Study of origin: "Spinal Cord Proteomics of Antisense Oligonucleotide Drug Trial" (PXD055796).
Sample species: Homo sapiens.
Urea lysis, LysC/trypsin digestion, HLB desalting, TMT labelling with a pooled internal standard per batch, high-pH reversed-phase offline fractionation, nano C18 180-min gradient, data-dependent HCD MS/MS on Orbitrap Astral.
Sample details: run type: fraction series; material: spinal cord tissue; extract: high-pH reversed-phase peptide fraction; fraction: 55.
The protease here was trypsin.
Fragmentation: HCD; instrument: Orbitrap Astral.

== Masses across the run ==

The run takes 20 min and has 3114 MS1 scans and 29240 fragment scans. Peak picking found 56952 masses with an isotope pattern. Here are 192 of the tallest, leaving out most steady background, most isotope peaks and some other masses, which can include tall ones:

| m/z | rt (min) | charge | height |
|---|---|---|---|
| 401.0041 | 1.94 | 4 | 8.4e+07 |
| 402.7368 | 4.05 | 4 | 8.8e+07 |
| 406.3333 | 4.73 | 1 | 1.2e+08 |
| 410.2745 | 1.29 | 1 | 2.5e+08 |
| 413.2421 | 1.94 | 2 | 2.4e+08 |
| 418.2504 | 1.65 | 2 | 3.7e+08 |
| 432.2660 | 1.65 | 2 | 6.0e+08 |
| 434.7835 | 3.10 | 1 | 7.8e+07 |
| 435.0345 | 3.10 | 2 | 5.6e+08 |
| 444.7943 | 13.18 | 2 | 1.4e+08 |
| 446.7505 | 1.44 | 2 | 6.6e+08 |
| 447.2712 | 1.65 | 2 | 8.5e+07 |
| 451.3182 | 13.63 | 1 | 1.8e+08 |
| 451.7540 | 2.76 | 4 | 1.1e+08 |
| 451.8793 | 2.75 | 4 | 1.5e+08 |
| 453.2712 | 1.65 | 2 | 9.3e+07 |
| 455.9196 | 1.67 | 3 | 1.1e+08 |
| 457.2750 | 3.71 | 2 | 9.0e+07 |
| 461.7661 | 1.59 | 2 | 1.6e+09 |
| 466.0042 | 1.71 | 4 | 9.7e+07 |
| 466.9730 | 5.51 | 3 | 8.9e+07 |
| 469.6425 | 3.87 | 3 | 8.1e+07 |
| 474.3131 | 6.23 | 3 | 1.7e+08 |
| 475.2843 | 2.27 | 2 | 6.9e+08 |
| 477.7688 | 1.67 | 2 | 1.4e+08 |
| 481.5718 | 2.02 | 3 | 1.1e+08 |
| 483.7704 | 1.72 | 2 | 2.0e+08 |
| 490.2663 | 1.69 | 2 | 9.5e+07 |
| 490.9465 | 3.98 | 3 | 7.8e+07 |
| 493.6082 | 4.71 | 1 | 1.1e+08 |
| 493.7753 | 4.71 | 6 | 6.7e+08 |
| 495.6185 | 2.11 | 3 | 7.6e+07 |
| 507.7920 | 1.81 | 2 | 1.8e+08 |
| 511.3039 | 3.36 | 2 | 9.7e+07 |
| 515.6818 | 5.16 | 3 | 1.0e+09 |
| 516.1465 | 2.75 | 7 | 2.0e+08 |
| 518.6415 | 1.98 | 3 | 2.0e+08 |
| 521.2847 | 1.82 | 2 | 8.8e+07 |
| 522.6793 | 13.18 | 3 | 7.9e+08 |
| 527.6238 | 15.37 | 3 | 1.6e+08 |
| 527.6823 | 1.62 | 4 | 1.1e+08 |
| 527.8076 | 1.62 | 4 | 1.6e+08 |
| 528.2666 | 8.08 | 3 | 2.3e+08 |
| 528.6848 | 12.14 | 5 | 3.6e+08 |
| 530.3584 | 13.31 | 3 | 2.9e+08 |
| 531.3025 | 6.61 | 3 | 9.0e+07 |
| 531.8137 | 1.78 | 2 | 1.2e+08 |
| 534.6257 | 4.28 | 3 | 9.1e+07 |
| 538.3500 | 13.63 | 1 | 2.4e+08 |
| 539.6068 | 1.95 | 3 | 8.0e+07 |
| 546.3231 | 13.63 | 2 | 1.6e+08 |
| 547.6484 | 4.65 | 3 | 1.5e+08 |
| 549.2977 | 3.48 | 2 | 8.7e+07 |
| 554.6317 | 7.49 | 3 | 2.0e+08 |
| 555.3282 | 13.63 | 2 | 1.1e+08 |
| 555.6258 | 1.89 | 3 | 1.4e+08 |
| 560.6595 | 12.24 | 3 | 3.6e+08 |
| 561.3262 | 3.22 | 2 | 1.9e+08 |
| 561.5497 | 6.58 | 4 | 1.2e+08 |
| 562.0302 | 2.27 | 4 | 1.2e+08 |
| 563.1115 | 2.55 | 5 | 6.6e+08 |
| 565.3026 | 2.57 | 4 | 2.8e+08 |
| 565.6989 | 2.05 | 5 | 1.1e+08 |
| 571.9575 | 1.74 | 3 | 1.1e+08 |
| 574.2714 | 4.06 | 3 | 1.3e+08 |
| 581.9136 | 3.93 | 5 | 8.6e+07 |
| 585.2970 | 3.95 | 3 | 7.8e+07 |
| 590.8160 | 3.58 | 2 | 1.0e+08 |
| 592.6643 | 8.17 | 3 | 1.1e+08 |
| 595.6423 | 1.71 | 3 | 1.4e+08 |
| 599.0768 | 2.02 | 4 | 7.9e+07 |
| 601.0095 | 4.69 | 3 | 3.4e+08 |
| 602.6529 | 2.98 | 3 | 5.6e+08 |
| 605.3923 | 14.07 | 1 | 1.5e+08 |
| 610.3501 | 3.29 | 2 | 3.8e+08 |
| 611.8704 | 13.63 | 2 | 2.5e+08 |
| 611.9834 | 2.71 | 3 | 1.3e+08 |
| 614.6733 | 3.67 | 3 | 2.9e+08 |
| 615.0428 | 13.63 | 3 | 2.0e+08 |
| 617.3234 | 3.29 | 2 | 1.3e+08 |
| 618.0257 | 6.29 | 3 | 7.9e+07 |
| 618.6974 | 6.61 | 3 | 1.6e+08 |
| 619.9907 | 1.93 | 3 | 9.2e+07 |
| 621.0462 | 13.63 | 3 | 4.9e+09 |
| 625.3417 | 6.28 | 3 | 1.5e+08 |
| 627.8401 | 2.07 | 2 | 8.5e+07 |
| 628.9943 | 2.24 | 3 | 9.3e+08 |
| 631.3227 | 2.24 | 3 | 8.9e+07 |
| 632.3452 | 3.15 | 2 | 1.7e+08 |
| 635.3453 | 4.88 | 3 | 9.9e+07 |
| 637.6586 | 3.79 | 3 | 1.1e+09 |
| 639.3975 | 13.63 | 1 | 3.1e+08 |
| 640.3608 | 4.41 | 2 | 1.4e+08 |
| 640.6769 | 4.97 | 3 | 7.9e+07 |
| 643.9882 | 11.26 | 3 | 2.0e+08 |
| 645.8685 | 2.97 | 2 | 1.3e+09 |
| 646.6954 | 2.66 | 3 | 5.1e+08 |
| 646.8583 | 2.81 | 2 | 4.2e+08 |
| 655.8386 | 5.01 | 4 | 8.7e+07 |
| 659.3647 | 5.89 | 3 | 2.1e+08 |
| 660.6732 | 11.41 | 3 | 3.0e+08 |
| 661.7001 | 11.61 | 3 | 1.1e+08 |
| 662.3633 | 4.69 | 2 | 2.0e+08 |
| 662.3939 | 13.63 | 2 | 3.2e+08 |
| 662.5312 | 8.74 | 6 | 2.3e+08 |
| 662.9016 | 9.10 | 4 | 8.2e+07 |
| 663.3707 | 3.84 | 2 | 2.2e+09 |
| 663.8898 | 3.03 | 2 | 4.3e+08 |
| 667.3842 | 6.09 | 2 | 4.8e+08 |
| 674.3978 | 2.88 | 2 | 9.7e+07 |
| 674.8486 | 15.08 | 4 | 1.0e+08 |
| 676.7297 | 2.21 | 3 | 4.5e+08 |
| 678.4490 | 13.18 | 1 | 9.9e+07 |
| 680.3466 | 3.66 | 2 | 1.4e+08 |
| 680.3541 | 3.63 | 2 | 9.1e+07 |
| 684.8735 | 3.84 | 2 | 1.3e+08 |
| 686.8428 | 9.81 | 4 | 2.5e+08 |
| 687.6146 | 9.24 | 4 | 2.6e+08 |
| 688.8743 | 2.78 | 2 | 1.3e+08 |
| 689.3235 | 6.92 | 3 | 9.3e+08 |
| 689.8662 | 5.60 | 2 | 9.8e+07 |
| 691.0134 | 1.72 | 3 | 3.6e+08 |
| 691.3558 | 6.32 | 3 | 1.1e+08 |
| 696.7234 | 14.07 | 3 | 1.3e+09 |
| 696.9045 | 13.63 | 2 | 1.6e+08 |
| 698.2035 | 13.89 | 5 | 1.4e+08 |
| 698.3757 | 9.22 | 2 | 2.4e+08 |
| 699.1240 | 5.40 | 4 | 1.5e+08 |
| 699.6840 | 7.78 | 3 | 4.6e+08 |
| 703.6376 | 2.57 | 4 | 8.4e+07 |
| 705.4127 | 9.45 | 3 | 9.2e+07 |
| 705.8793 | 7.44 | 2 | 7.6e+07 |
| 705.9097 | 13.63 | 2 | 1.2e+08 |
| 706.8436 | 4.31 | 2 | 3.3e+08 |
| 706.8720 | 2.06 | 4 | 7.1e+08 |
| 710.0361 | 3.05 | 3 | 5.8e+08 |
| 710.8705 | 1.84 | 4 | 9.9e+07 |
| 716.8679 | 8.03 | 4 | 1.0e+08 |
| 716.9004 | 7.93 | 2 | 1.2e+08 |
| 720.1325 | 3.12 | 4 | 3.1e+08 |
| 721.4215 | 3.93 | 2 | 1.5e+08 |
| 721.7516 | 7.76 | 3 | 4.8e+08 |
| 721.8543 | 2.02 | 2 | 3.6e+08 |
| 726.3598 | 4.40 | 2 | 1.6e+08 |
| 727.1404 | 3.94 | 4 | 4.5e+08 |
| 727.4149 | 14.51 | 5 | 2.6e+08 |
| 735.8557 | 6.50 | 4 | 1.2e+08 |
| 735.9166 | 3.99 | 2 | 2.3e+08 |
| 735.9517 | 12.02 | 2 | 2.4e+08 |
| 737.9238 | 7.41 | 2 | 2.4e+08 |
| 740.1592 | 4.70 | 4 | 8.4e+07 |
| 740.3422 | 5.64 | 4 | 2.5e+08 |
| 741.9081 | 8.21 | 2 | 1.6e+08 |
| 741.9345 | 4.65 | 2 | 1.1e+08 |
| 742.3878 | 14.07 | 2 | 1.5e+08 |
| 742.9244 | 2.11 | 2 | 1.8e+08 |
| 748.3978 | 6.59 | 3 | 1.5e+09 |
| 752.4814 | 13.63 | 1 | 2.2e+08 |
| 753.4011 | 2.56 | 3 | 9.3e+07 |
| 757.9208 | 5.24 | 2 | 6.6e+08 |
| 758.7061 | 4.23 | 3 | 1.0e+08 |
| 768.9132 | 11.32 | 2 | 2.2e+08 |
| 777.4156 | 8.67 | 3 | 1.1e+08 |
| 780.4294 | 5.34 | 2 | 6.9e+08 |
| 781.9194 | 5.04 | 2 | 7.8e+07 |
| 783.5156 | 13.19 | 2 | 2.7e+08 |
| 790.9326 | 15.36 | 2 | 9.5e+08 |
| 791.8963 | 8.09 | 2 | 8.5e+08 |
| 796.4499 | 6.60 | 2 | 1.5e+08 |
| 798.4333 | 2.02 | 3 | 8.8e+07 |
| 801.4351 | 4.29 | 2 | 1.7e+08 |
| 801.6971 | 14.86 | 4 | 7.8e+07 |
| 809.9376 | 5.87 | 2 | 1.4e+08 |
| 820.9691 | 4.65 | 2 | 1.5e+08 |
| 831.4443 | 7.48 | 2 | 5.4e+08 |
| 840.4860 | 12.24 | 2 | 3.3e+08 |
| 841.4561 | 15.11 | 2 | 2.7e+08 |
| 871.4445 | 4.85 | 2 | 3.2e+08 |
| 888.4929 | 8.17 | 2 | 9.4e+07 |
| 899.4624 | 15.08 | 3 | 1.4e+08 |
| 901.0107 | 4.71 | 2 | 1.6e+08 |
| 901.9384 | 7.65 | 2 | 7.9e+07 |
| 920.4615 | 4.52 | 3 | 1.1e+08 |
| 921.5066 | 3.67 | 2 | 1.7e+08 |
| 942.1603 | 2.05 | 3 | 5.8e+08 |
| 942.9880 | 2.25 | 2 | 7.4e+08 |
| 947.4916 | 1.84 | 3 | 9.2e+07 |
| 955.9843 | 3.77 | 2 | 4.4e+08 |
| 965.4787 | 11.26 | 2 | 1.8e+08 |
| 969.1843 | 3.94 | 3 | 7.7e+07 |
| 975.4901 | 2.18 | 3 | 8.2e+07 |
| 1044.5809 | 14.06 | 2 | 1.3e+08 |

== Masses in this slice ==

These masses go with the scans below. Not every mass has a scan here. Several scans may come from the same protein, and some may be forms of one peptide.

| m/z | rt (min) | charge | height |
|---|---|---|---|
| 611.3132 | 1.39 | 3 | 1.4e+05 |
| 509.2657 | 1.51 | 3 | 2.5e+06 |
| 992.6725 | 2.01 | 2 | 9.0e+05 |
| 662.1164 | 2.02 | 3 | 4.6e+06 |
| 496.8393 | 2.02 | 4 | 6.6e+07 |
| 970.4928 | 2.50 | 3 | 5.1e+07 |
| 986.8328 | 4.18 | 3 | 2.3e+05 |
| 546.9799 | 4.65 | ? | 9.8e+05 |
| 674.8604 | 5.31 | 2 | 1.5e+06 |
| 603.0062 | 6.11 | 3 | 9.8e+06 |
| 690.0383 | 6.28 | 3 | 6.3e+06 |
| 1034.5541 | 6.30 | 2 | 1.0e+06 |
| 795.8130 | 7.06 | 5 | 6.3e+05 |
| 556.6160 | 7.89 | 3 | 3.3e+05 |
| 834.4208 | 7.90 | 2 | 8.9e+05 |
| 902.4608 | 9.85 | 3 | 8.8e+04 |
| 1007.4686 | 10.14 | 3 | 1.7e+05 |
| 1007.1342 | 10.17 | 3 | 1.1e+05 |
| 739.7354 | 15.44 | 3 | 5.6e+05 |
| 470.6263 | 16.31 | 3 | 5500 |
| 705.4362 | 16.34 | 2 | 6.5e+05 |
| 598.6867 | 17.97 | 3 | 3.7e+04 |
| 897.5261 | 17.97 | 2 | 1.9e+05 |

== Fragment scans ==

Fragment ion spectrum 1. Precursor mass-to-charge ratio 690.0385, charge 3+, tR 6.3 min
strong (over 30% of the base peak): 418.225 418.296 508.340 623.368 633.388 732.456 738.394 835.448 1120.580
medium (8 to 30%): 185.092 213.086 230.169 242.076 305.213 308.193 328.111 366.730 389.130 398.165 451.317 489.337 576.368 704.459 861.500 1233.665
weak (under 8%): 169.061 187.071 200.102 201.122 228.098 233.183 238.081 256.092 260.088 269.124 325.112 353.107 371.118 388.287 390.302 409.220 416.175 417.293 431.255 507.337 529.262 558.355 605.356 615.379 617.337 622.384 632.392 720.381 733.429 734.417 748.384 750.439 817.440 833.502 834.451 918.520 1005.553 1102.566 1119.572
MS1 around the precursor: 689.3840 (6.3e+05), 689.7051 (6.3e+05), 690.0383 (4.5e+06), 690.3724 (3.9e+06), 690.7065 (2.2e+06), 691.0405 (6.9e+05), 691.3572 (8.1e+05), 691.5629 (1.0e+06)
Likeliest peptide: [TMTpro]-LASGVEGSDIPDDGK[TMTpro] (0.99)
From: Serine/threonine-protein kinase OSR1 (OXSR1, O95747)
Fragment assignments: 169.06 is int(EG-H2O); 185.09 is int(PD-CO); 187.07 is int(EG); 213.09 is int(PD); 242.08 is int(GSD-H2O); 260.09 is int(GSD); 305.21 is tag ion; 328.11 is int(PDD); 389.13 is int(EGSD); 390.30 is a1; 409.22 is y5-H2O++; 418.23 is y5++; 418.30 is b1; 451.32 is y1; 489.34 is b2; 508.34 is y2; 558.36 is b3-H2O; 576.37 is b3; 605.36 is y3-H2O; 615.38 is b4-H2O; 623.37 is y3; 633.39 is b4; 704.46 is a5; 720.38 is y4-H2O; 732.46 is b5; 738.39 is y4; 817.44 is y5-H2O; 833.50 is a6; 835.45 is y5; 861.50 is b6; 918.52 is b7; 1005.55 is b8; 1102.57 is b9-H2O; 1120.58 is b9; 1233.67 is b10

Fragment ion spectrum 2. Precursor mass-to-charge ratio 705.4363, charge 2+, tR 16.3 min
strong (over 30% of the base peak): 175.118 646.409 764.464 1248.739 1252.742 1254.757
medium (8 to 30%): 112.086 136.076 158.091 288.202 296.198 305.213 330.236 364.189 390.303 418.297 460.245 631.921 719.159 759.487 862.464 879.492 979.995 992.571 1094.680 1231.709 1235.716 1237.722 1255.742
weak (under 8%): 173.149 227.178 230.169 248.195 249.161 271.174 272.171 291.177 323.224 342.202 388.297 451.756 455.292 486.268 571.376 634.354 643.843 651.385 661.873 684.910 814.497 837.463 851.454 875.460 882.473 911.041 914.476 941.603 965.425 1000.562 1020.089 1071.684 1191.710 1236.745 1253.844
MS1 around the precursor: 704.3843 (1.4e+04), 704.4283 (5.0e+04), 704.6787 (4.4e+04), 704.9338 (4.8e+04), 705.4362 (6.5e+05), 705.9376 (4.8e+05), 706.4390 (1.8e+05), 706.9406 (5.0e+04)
Likeliest peptide: [TMTpro]-LLDILSYLR (0.99)
From: Mitochondrial ribonuclease P catalytic subunit (PRORP, O15091)
Fragment assignments: 112.09 is Imm-R-NH3; 136.08 is Imm-Y; 158.09 is y1-NH3; 175.12 is y1; 271.17 is y2-NH3; 288.20 is y2; 305.21 is tag ion; 342.20 is int(LDI); 390.30 is a1; 418.30 is b1; 634.35 is y5-NH3; 646.41 is b3; 651.39 is y5; 759.49 is b4; 764.46 is y6; 862.46 is y7-NH3; 879.49 is y7; 941.60 is b6-H2O; 992.57 is y8

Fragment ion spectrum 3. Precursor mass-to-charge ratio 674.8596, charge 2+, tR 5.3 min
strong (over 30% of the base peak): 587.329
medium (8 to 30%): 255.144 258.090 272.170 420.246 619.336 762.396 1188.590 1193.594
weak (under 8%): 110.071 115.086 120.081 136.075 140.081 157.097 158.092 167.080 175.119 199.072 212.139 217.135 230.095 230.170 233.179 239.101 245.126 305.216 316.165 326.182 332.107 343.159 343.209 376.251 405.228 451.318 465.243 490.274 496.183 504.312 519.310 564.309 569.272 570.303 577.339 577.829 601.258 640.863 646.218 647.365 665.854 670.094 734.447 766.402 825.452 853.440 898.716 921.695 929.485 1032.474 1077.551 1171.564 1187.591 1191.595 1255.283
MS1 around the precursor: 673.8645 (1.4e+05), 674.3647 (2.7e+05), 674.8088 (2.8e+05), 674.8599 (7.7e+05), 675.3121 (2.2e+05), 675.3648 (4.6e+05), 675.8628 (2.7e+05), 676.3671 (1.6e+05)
Likeliest peptide: [TMTpro]-DVQDPFAPR (0.99)
From: Transcription elongation factor A protein-like 3 (TCEAL3, Q969E4) (or a close relative)
Fragment assignments: 120.08 is Imm-F; 158.09 is y1-NH3; 175.12 is y1; 217.14 is int(PF-CO); 245.13 is int(PF); 255.14 is y2-NH3; 272.17 is y2; 305.22 is tag ion; 316.17 is int(PFA); 326.18 is y3-NH3; 343.16 is int(VQD); 343.21 is y3; 420.25 is b1; 465.24 is y8++; 490.27 is y4; 519.31 is b2; 570.30 is y5-NH3; 587.33 is y5; 647.37 is b3; 665.85 is p-H2O++; 762.40 is b4; 929.49 is y8; 1077.55 is b7

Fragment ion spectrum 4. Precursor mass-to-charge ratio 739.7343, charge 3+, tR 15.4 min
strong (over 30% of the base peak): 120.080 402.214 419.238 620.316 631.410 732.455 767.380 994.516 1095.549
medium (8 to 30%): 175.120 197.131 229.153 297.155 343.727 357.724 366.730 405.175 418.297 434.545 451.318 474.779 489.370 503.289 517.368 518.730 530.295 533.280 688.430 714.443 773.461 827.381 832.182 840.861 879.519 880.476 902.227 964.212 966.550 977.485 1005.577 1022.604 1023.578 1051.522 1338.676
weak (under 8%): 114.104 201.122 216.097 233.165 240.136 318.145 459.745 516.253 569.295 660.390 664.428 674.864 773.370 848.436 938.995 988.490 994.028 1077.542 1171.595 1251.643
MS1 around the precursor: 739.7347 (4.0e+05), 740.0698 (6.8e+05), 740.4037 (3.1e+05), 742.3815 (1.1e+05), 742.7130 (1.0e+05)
Likeliest peptide: [TMTpro]-LVNTFSGVTNLFSNPFR (0.99)
From: 85/88 kDa calcium-independent phospholipase A2 (PLA2G6, O60733)
Fragment assignments: 120.08 is Imm-F; 175.12 is y1; 201.12 is int(VT); 216.10 is int(NT); 402.21 is y3-NH3; 418.30 is b1; 419.24 is y3; 489.37 is a2; 516.25 is y4-NH3; 517.37 is b2; 533.28 is y4; 620.32 is y5; 631.41 is b3; 714.44 is b4-H2O; 732.46 is b4; 767.38 is y6; 879.52 is b5; 880.48 is y7; 966.55 is b6; 977.49 is y8-NH3; 994.52 is y8; 1005.58 is b7-H2O; 1023.58 is b7; 1077.54 is y9-H2O; 1095.55 is y9; 1251.64 is y11; 1338.68 is y12

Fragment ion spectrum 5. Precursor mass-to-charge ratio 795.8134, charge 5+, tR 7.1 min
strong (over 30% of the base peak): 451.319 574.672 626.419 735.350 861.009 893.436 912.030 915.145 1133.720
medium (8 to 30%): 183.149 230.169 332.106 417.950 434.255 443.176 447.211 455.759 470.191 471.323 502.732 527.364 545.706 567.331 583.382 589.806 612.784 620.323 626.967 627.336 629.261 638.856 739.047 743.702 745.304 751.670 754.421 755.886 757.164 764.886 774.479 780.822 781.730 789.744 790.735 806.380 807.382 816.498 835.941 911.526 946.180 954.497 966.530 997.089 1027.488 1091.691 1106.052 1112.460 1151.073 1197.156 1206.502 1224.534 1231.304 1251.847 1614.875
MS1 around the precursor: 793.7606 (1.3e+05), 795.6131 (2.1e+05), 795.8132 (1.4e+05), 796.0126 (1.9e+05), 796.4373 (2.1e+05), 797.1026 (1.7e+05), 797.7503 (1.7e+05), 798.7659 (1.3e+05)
Likeliest peptide: [TMTpro]-EEGDASEDSPLSSASSQAVTPDEQPTLGK[TMTpro]K[TMTpro] with an M+2 precursor (0.90)
From: Ermin (ERMN, Q8TAM6)
Fragment assignments: 417.95 is y6+++; 434.26 is b1; 443.18 is int(TPDE); 451.32 is y1; 470.19 is int(PDEQ); 527.36 is y4++; 620.32 is b3; 626.42 is y6++; 735.35 is b4; 806.38 is b5; 807.38 is b5 M+1; 861.01 is y10++; 911.53 is y11++; 912.03 is y11++ M+1; 946.18 is y22+++; 1206.50 is b9-H2O; 1224.53 is b9; 1251.85 is y6

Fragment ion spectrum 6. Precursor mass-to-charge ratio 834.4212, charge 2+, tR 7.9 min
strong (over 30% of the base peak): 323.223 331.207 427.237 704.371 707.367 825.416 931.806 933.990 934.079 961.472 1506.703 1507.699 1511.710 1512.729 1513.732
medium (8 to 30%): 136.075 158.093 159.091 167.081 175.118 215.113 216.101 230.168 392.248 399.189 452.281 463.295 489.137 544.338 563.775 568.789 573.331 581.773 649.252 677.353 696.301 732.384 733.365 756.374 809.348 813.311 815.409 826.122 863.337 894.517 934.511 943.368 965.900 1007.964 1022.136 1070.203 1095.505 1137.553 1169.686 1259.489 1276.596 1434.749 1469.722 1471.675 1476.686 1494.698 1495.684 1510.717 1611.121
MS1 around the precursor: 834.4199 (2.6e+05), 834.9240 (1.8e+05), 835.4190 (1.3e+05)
Likeliest peptide: [TMTpro]-SWEEQMIEVGR (0.99)
From: Transcription factor A, mitochondrial (TFAM, Q00059)
Fragment assignments: 158.09 is y1-NH3; 159.09 is Imm-W; 175.12 is y1; 215.11 is y2-NH3; 331.21 is y3; 392.25 is b1; 573.33 is y5; 704.37 is y6; 707.37 is b3; 815.41 is y7-NH3; 825.42 is p-H2O++; 961.47 is y8; 1095.51 is b6; 1276.60 is y10; 1476.69 is b10-NH3

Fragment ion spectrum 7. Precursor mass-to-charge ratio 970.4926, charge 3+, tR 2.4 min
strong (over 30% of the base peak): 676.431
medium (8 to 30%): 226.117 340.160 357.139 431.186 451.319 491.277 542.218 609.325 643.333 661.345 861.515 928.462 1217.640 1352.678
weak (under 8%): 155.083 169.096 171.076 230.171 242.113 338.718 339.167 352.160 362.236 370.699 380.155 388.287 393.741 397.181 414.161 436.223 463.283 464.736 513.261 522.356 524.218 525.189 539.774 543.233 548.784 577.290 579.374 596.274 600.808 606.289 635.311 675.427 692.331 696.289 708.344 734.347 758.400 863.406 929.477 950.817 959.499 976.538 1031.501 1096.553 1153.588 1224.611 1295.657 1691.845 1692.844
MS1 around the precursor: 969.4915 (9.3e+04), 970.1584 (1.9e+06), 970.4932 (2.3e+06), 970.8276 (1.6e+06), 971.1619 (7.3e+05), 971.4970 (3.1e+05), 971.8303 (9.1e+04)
Likeliest peptide: [TMTpro]-HPDVEVDGFSELRWDDQQK[TMTpro] with an M+1 precursor (0.55)
From: Poly [ADP-ribose] polymerase 1 (PARP1, P09874), if the peptide is right
Fragment assignments: 451.32 is y1; 491.28 is b6++; 539.77 is b7-H2O++; 548.78 is b7++; 577.29 is b8++; 579.37 is y2; 1096.55 is b7; 1153.59 is b8

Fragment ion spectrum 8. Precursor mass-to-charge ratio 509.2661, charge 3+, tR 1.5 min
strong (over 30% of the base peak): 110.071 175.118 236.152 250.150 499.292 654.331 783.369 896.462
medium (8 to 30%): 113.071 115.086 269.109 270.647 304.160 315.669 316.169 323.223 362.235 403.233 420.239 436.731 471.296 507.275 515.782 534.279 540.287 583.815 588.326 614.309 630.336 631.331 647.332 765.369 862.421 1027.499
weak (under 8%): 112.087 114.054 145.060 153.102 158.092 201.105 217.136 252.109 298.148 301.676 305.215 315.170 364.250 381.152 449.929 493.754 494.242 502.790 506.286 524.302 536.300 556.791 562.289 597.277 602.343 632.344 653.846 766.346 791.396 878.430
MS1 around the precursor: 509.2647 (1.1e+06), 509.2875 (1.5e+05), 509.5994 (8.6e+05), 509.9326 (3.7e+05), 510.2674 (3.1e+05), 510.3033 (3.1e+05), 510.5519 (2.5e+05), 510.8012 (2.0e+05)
Likeliest peptide: [TMTpro]-GHMLENHVER (0.99)
From: Inter-alpha-trypsin inhibitor heavy chain H1 (ITIH1, P19827)
Fragment assignments: 110.07 is Imm-H; 112.09 is Imm-R-NH3; 158.09 is y1-NH3; 175.12 is y1; 250.15 is b2++; 252.11 is int(NH); 270.65 is y4++; 304.16 is y2; 305.22 is tag ion; 315.67 is b3++; 362.24 is b1; 381.15 is int(ENH); 403.23 is y3; 436.73 is b5++; 471.30 is a2; 493.75 is b6++; 499.29 is b2; 540.29 is y4; 562.29 is b7++; 602.34 is a3; 630.34 is b3; 654.33 is y5; 765.37 is y6-H2O; 766.35 is y6-NH3; 783.37 is y6; 896.46 is y7; 1027.50 is y8

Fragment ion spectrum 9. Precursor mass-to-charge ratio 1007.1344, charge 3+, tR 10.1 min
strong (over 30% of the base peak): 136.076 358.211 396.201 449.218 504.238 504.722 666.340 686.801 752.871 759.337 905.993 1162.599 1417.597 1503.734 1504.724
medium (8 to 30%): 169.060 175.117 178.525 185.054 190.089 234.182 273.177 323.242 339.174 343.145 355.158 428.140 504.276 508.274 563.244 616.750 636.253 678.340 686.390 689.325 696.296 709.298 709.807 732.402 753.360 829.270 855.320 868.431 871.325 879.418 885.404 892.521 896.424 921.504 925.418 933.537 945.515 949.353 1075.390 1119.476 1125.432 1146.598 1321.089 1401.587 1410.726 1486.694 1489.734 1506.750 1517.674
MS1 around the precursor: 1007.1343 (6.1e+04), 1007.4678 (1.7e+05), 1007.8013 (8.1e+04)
Likeliest peptide: [TMTpro]-SDSTNSEDNYVPMNPGSSTLLAMER (0.60)
From: GRB2-associated-binding protein 2 (GAB2, Q9UQC2), if the peptide is right
Fragment assignments: 136.08 is Imm-Y; 175.12 is y1; 732.40 is y6; 868.43 is a6; 896.42 is b6; 1417.60 is b10; 1486.69 is y14-NH3; 1503.73 is y14

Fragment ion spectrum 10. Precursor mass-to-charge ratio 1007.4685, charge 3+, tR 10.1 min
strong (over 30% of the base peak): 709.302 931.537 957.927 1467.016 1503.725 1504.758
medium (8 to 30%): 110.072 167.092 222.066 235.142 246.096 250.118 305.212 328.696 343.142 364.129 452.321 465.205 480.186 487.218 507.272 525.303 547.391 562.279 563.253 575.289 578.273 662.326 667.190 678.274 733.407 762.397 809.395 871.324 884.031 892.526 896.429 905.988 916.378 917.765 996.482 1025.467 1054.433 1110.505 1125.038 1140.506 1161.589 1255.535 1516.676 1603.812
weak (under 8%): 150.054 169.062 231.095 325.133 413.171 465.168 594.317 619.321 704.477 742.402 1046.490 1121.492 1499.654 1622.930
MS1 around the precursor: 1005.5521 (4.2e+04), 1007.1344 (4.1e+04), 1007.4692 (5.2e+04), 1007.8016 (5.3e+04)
Likeliest peptide: [TMTpro]-SDSTNSEDNYVPMNPGSSTLLAMER with an M+1 precursor (0.90)
From: GRB2-associated-binding protein 2 (GAB2, Q9UQC2)
Fragment assignments: 305.21 is tag ion; 343.14 is int(PMN); 507.27 is b2; 619.32 is y5; 809.40 is b5; 896.43 is b6; 1025.47 is b7; 1140.51 is b8; 1161.59 is y11; 1499.65 is b11-NH3; 1503.73 is y14; 1516.68 is b11

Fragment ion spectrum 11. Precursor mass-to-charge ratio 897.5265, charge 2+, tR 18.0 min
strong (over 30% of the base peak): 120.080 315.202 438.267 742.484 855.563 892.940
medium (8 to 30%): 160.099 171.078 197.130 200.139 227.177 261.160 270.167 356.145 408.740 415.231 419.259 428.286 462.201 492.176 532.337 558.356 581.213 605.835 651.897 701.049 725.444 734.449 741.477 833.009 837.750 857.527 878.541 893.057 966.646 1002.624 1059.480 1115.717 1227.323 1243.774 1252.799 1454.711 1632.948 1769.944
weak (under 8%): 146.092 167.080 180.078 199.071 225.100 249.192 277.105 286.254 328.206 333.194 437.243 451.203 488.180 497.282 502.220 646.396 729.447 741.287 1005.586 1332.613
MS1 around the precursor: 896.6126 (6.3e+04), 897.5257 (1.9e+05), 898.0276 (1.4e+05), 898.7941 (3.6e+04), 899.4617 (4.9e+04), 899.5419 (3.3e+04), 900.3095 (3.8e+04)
Likeliest peptide: [TMTpro]-NIPLLFLQNITGF (0.99)
From: Methylcrotonoyl-CoA carboxylase beta chain, mitochondrial (MCCC2, Q9HCC0)
Fragment assignments: 120.08 is Imm-F; 419.26 is b1; 437.24 is y4; 532.34 is b2; 725.44 is b4-NH3; 742.48 is b4; 855.56 is b5; 1002.62 is b6; 1115.72 is b7; 1243.77 is b8

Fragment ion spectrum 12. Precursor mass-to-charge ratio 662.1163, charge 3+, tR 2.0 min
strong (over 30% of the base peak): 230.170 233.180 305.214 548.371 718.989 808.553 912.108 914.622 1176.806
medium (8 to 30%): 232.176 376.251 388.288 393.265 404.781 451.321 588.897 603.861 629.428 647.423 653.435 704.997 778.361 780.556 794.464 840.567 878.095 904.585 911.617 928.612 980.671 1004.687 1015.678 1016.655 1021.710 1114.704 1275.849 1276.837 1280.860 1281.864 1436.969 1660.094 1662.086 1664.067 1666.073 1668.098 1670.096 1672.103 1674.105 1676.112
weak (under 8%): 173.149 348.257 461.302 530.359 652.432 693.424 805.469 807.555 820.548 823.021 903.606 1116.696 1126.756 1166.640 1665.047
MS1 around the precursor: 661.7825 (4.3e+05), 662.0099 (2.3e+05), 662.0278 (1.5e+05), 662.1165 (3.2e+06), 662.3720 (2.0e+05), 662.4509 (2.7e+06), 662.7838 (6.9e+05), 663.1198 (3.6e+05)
Likeliest peptide: [TMTpro]-AK[TMTpro]PVK[TMTpro]PK[TMTpro] (0.95)
From: Histone H1.0 (H1-0, P07305)
Fragment assignments: 305.21 is tag ion; 348.26 is a1; 376.25 is b1; 404.78 is b2++; 451.32 is y1; 530.36 is y2-H2O; 548.37 is y2; 588.90 is y5++; 629.43 is int(K[TMTpro]PV); 718.99 is b5++; 780.56 is a2; 808.55 is b2; 980.67 is y3; 1004.69 is b4; 1176.81 is y5; 1436.97 is b5

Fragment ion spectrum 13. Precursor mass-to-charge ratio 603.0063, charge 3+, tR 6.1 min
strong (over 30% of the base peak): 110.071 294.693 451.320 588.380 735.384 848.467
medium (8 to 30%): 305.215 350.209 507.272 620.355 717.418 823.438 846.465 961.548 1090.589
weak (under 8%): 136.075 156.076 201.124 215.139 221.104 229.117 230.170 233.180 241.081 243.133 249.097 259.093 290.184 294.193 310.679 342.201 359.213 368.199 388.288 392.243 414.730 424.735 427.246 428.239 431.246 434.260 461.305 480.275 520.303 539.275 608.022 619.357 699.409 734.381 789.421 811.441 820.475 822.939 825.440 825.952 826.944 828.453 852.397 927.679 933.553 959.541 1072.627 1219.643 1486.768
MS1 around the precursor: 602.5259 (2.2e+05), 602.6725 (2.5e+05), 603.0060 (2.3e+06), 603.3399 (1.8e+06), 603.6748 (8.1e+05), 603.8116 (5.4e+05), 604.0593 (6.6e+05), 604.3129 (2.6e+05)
Likeliest peptide: [TMTpro]-SDIDLLEEHK[TMTpro] (0.99)
From: Disheveled-associated activator of morphogenesis 1 (DAAM1, Q9Y4D1) (or a close relative)
Fragment assignments: 110.07 is Imm-H; 201.12 is int(DI-CO); 215.14 is int(LE-CO); 229.12 is int(DI); 241.08 is int(EE-H2O); 243.13 is int(LE); 259.09 is int(EE); 294.69 is y2++; 305.22 is tag ion; 342.20 is int(IDL); 350.21 is y3-H2O++; 359.21 is y3++; 392.24 is b1; 414.73 is y4-H2O++; 451.32 is y1; 480.28 is y5++; 507.27 is b2; 588.38 is y2; 620.36 is b3; 699.41 is y3-H2O; 717.42 is y3; 735.38 is b4; 820.48 is a5; 828.45 is y4-H2O; 846.47 is y4; 848.47 is b5; 933.55 is a6; 959.54 is y5; 961.55 is b6; 1072.63 is y6; 1090.59 is b7; 1219.64 is b8

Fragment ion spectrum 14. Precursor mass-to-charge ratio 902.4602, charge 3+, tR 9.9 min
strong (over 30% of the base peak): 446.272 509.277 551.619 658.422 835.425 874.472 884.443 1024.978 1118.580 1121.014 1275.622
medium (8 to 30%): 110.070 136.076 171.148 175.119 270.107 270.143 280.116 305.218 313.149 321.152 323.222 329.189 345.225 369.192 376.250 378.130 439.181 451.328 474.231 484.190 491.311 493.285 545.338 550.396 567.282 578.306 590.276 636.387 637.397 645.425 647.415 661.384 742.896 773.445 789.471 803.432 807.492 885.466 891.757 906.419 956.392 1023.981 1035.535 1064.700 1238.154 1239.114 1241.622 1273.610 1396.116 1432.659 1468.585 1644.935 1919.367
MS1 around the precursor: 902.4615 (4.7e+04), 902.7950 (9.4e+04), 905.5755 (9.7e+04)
Likeliest peptide: [TMTpro]-AK[TMTpro]EN[Deamidated]SEESGEFDDLVSALR (0.60); [TMTpro]-AK[TMTpro]ENSEESGEFDDLVSALR with an M+1 precursor (0.20)
The extra dalton could be deamidation or an isotope peak.
From: Disheveled-associated activator of morphogenesis 1 (DAAM1, Q9Y4D1), if the peptide is right
Fragment assignments for the leading candidate: 175.12 is y1; 376.25 is b1; 378.13 is int(FDD); 446.27 is y4; 509.28 is y9-H2O++; 545.34 is y5; 658.42 is y6; 742.90 is b8++; 773.45 is y7; 1035.54 is y9

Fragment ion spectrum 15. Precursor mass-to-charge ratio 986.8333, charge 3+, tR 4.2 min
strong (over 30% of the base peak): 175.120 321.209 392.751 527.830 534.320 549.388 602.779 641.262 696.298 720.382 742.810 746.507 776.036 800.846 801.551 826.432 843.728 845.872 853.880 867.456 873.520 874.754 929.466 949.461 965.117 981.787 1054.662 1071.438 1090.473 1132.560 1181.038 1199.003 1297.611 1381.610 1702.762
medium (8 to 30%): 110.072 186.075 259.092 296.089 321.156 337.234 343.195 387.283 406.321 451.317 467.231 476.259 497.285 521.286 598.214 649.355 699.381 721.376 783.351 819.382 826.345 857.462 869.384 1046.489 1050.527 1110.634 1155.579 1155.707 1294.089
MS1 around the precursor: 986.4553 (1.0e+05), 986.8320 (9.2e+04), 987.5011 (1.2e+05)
Likeliest peptide: [TMTpro]-SNSQSDSHDEEVSPTPPNPVVK[TMTpro] (0.90)
From: cAMP-dependent protein kinase type I-beta regulatory subunit (PRKAR1B, P31321)
Fragment assignments: 110.07 is Imm-H; 451.32 is y1; 527.83 is y7++; 696.30 is b10++; 721.38 is b4; 746.51 is y4; 853.88 is b13++; 1054.66 is y7; 1155.71 is y8

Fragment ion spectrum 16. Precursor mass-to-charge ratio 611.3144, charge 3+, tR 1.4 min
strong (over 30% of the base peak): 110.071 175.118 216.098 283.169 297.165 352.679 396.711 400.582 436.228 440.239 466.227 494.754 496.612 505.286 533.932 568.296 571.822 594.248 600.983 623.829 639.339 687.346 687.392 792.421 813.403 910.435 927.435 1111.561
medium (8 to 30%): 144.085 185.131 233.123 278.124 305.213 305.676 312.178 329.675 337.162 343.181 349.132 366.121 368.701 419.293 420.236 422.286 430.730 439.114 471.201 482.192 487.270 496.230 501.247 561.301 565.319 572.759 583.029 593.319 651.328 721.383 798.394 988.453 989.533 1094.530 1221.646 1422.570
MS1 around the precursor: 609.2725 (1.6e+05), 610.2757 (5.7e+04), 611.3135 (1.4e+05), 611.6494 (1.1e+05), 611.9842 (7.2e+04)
Likeliest peptide: [TMTpro]-SNSQALNSSAQQHR (0.99)
From: Ankyrin repeat and BTB/POZ domain-containing protein 2 (ABTB2, Q8N961)
Fragment assignments: 110.07 is Imm-H; 175.12 is y1; 305.21 is tag ion; 312.18 is y2; 440.24 is y3; 565.32 is a3; 568.30 is y4; 593.32 is b3; 639.34 is y5; 721.38 is b4; 792.42 is b5; 813.40 is y7; 927.44 is y8; 1094.53 is y10-NH3; 1111.56 is y10

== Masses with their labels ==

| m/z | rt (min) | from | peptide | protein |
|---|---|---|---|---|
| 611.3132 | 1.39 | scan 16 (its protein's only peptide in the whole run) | [TMTpro]-SNSQALNSSAQQHR | ABTB2 (rests on one peptide) |
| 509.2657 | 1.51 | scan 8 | [TMTpro]-GHMLENHVER | ITIH1 |
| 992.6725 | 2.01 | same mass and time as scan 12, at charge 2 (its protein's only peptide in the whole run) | [TMTpro]-AK[TMTpro]PVK[TMTpro]PK[TMTpro] | H1-0 (rests on one peptide) |
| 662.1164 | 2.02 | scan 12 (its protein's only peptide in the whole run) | [TMTpro]-AK[TMTpro]PVK[TMTpro]PK[TMTpro] | H1-0 (rests on one peptide) |
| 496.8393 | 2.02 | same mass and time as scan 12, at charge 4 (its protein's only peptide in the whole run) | [TMTpro]-AK[TMTpro]PVK[TMTpro]PK[TMTpro] | H1-0 (rests on one peptide) |
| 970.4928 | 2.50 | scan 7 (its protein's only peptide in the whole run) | [TMTpro]-HPDVEVDGFSELRWDDQQK[TMTpro] with an M+1 precursor (uncertain) | PARP1, if the peptide is right (rests on one peptide) |
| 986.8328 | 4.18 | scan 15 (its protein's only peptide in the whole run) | [TMTpro]-SNSQSDSHDEEVSPTPPNPVVK[TMTpro] | PRKAR1B (rests on one peptide) |
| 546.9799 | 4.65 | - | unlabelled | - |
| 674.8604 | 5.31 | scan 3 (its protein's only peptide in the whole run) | [TMTpro]-DVQDPFAPR | TCEAL3 (or a close relative) (rests on one peptide) |
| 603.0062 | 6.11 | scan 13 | [TMTpro]-SDIDLLEEHK[TMTpro] | DAAM1 (or a close relative) |
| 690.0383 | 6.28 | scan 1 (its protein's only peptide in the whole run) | [TMTpro]-LASGVEGSDIPDDGK[TMTpro] | OXSR1 (rests on one peptide) |
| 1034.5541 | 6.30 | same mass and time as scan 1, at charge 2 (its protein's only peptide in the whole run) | [TMTpro]-LASGVEGSDIPDDGK[TMTpro] | OXSR1 (rests on one peptide) |
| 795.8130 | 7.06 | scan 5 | [TMTpro]-EEGDASEDSPLSSASSQAVTPDEQPTLGK[TMTpro]K[TMTpro] with an M+2 precursor | ERMN |
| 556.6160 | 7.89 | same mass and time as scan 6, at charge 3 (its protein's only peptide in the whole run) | [TMTpro]-SWEEQMIEVGR | TFAM (rests on one peptide) |
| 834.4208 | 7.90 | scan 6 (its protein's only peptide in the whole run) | [TMTpro]-SWEEQMIEVGR | TFAM (rests on one peptide) |
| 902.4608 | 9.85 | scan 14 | [TMTpro]-AK[TMTpro]EN[Deamidated]SEESGEFDDLVSALR (uncertain) | DAAM1, if the peptide is right |
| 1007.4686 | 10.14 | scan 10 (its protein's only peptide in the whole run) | [TMTpro]-SDSTNSEDNYVPMNPGSSTLLAMER with an M+1 precursor | GAB2 (rests on one peptide) |
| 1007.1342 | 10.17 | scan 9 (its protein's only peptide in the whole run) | [TMTpro]-SDSTNSEDNYVPMNPGSSTLLAMER (uncertain) | GAB2, if the peptide is right (rests on one peptide) |
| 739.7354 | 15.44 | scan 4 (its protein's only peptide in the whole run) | [TMTpro]-LVNTFSGVTNLFSNPFR | PLA2G6 (rests on one peptide) |
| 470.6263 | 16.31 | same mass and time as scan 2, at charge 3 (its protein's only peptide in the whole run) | [TMTpro]-LLDILSYLR | PRORP (rests on one peptide) |
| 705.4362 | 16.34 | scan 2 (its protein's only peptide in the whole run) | [TMTpro]-LLDILSYLR | PRORP (rests on one peptide) |
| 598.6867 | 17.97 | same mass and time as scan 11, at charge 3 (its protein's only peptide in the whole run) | [TMTpro]-NIPLLFLQNITGF | MCCC2 (rests on one peptide) |
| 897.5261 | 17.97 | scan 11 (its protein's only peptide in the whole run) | [TMTpro]-NIPLLFLQNITGF | MCCC2 (rests on one peptide) |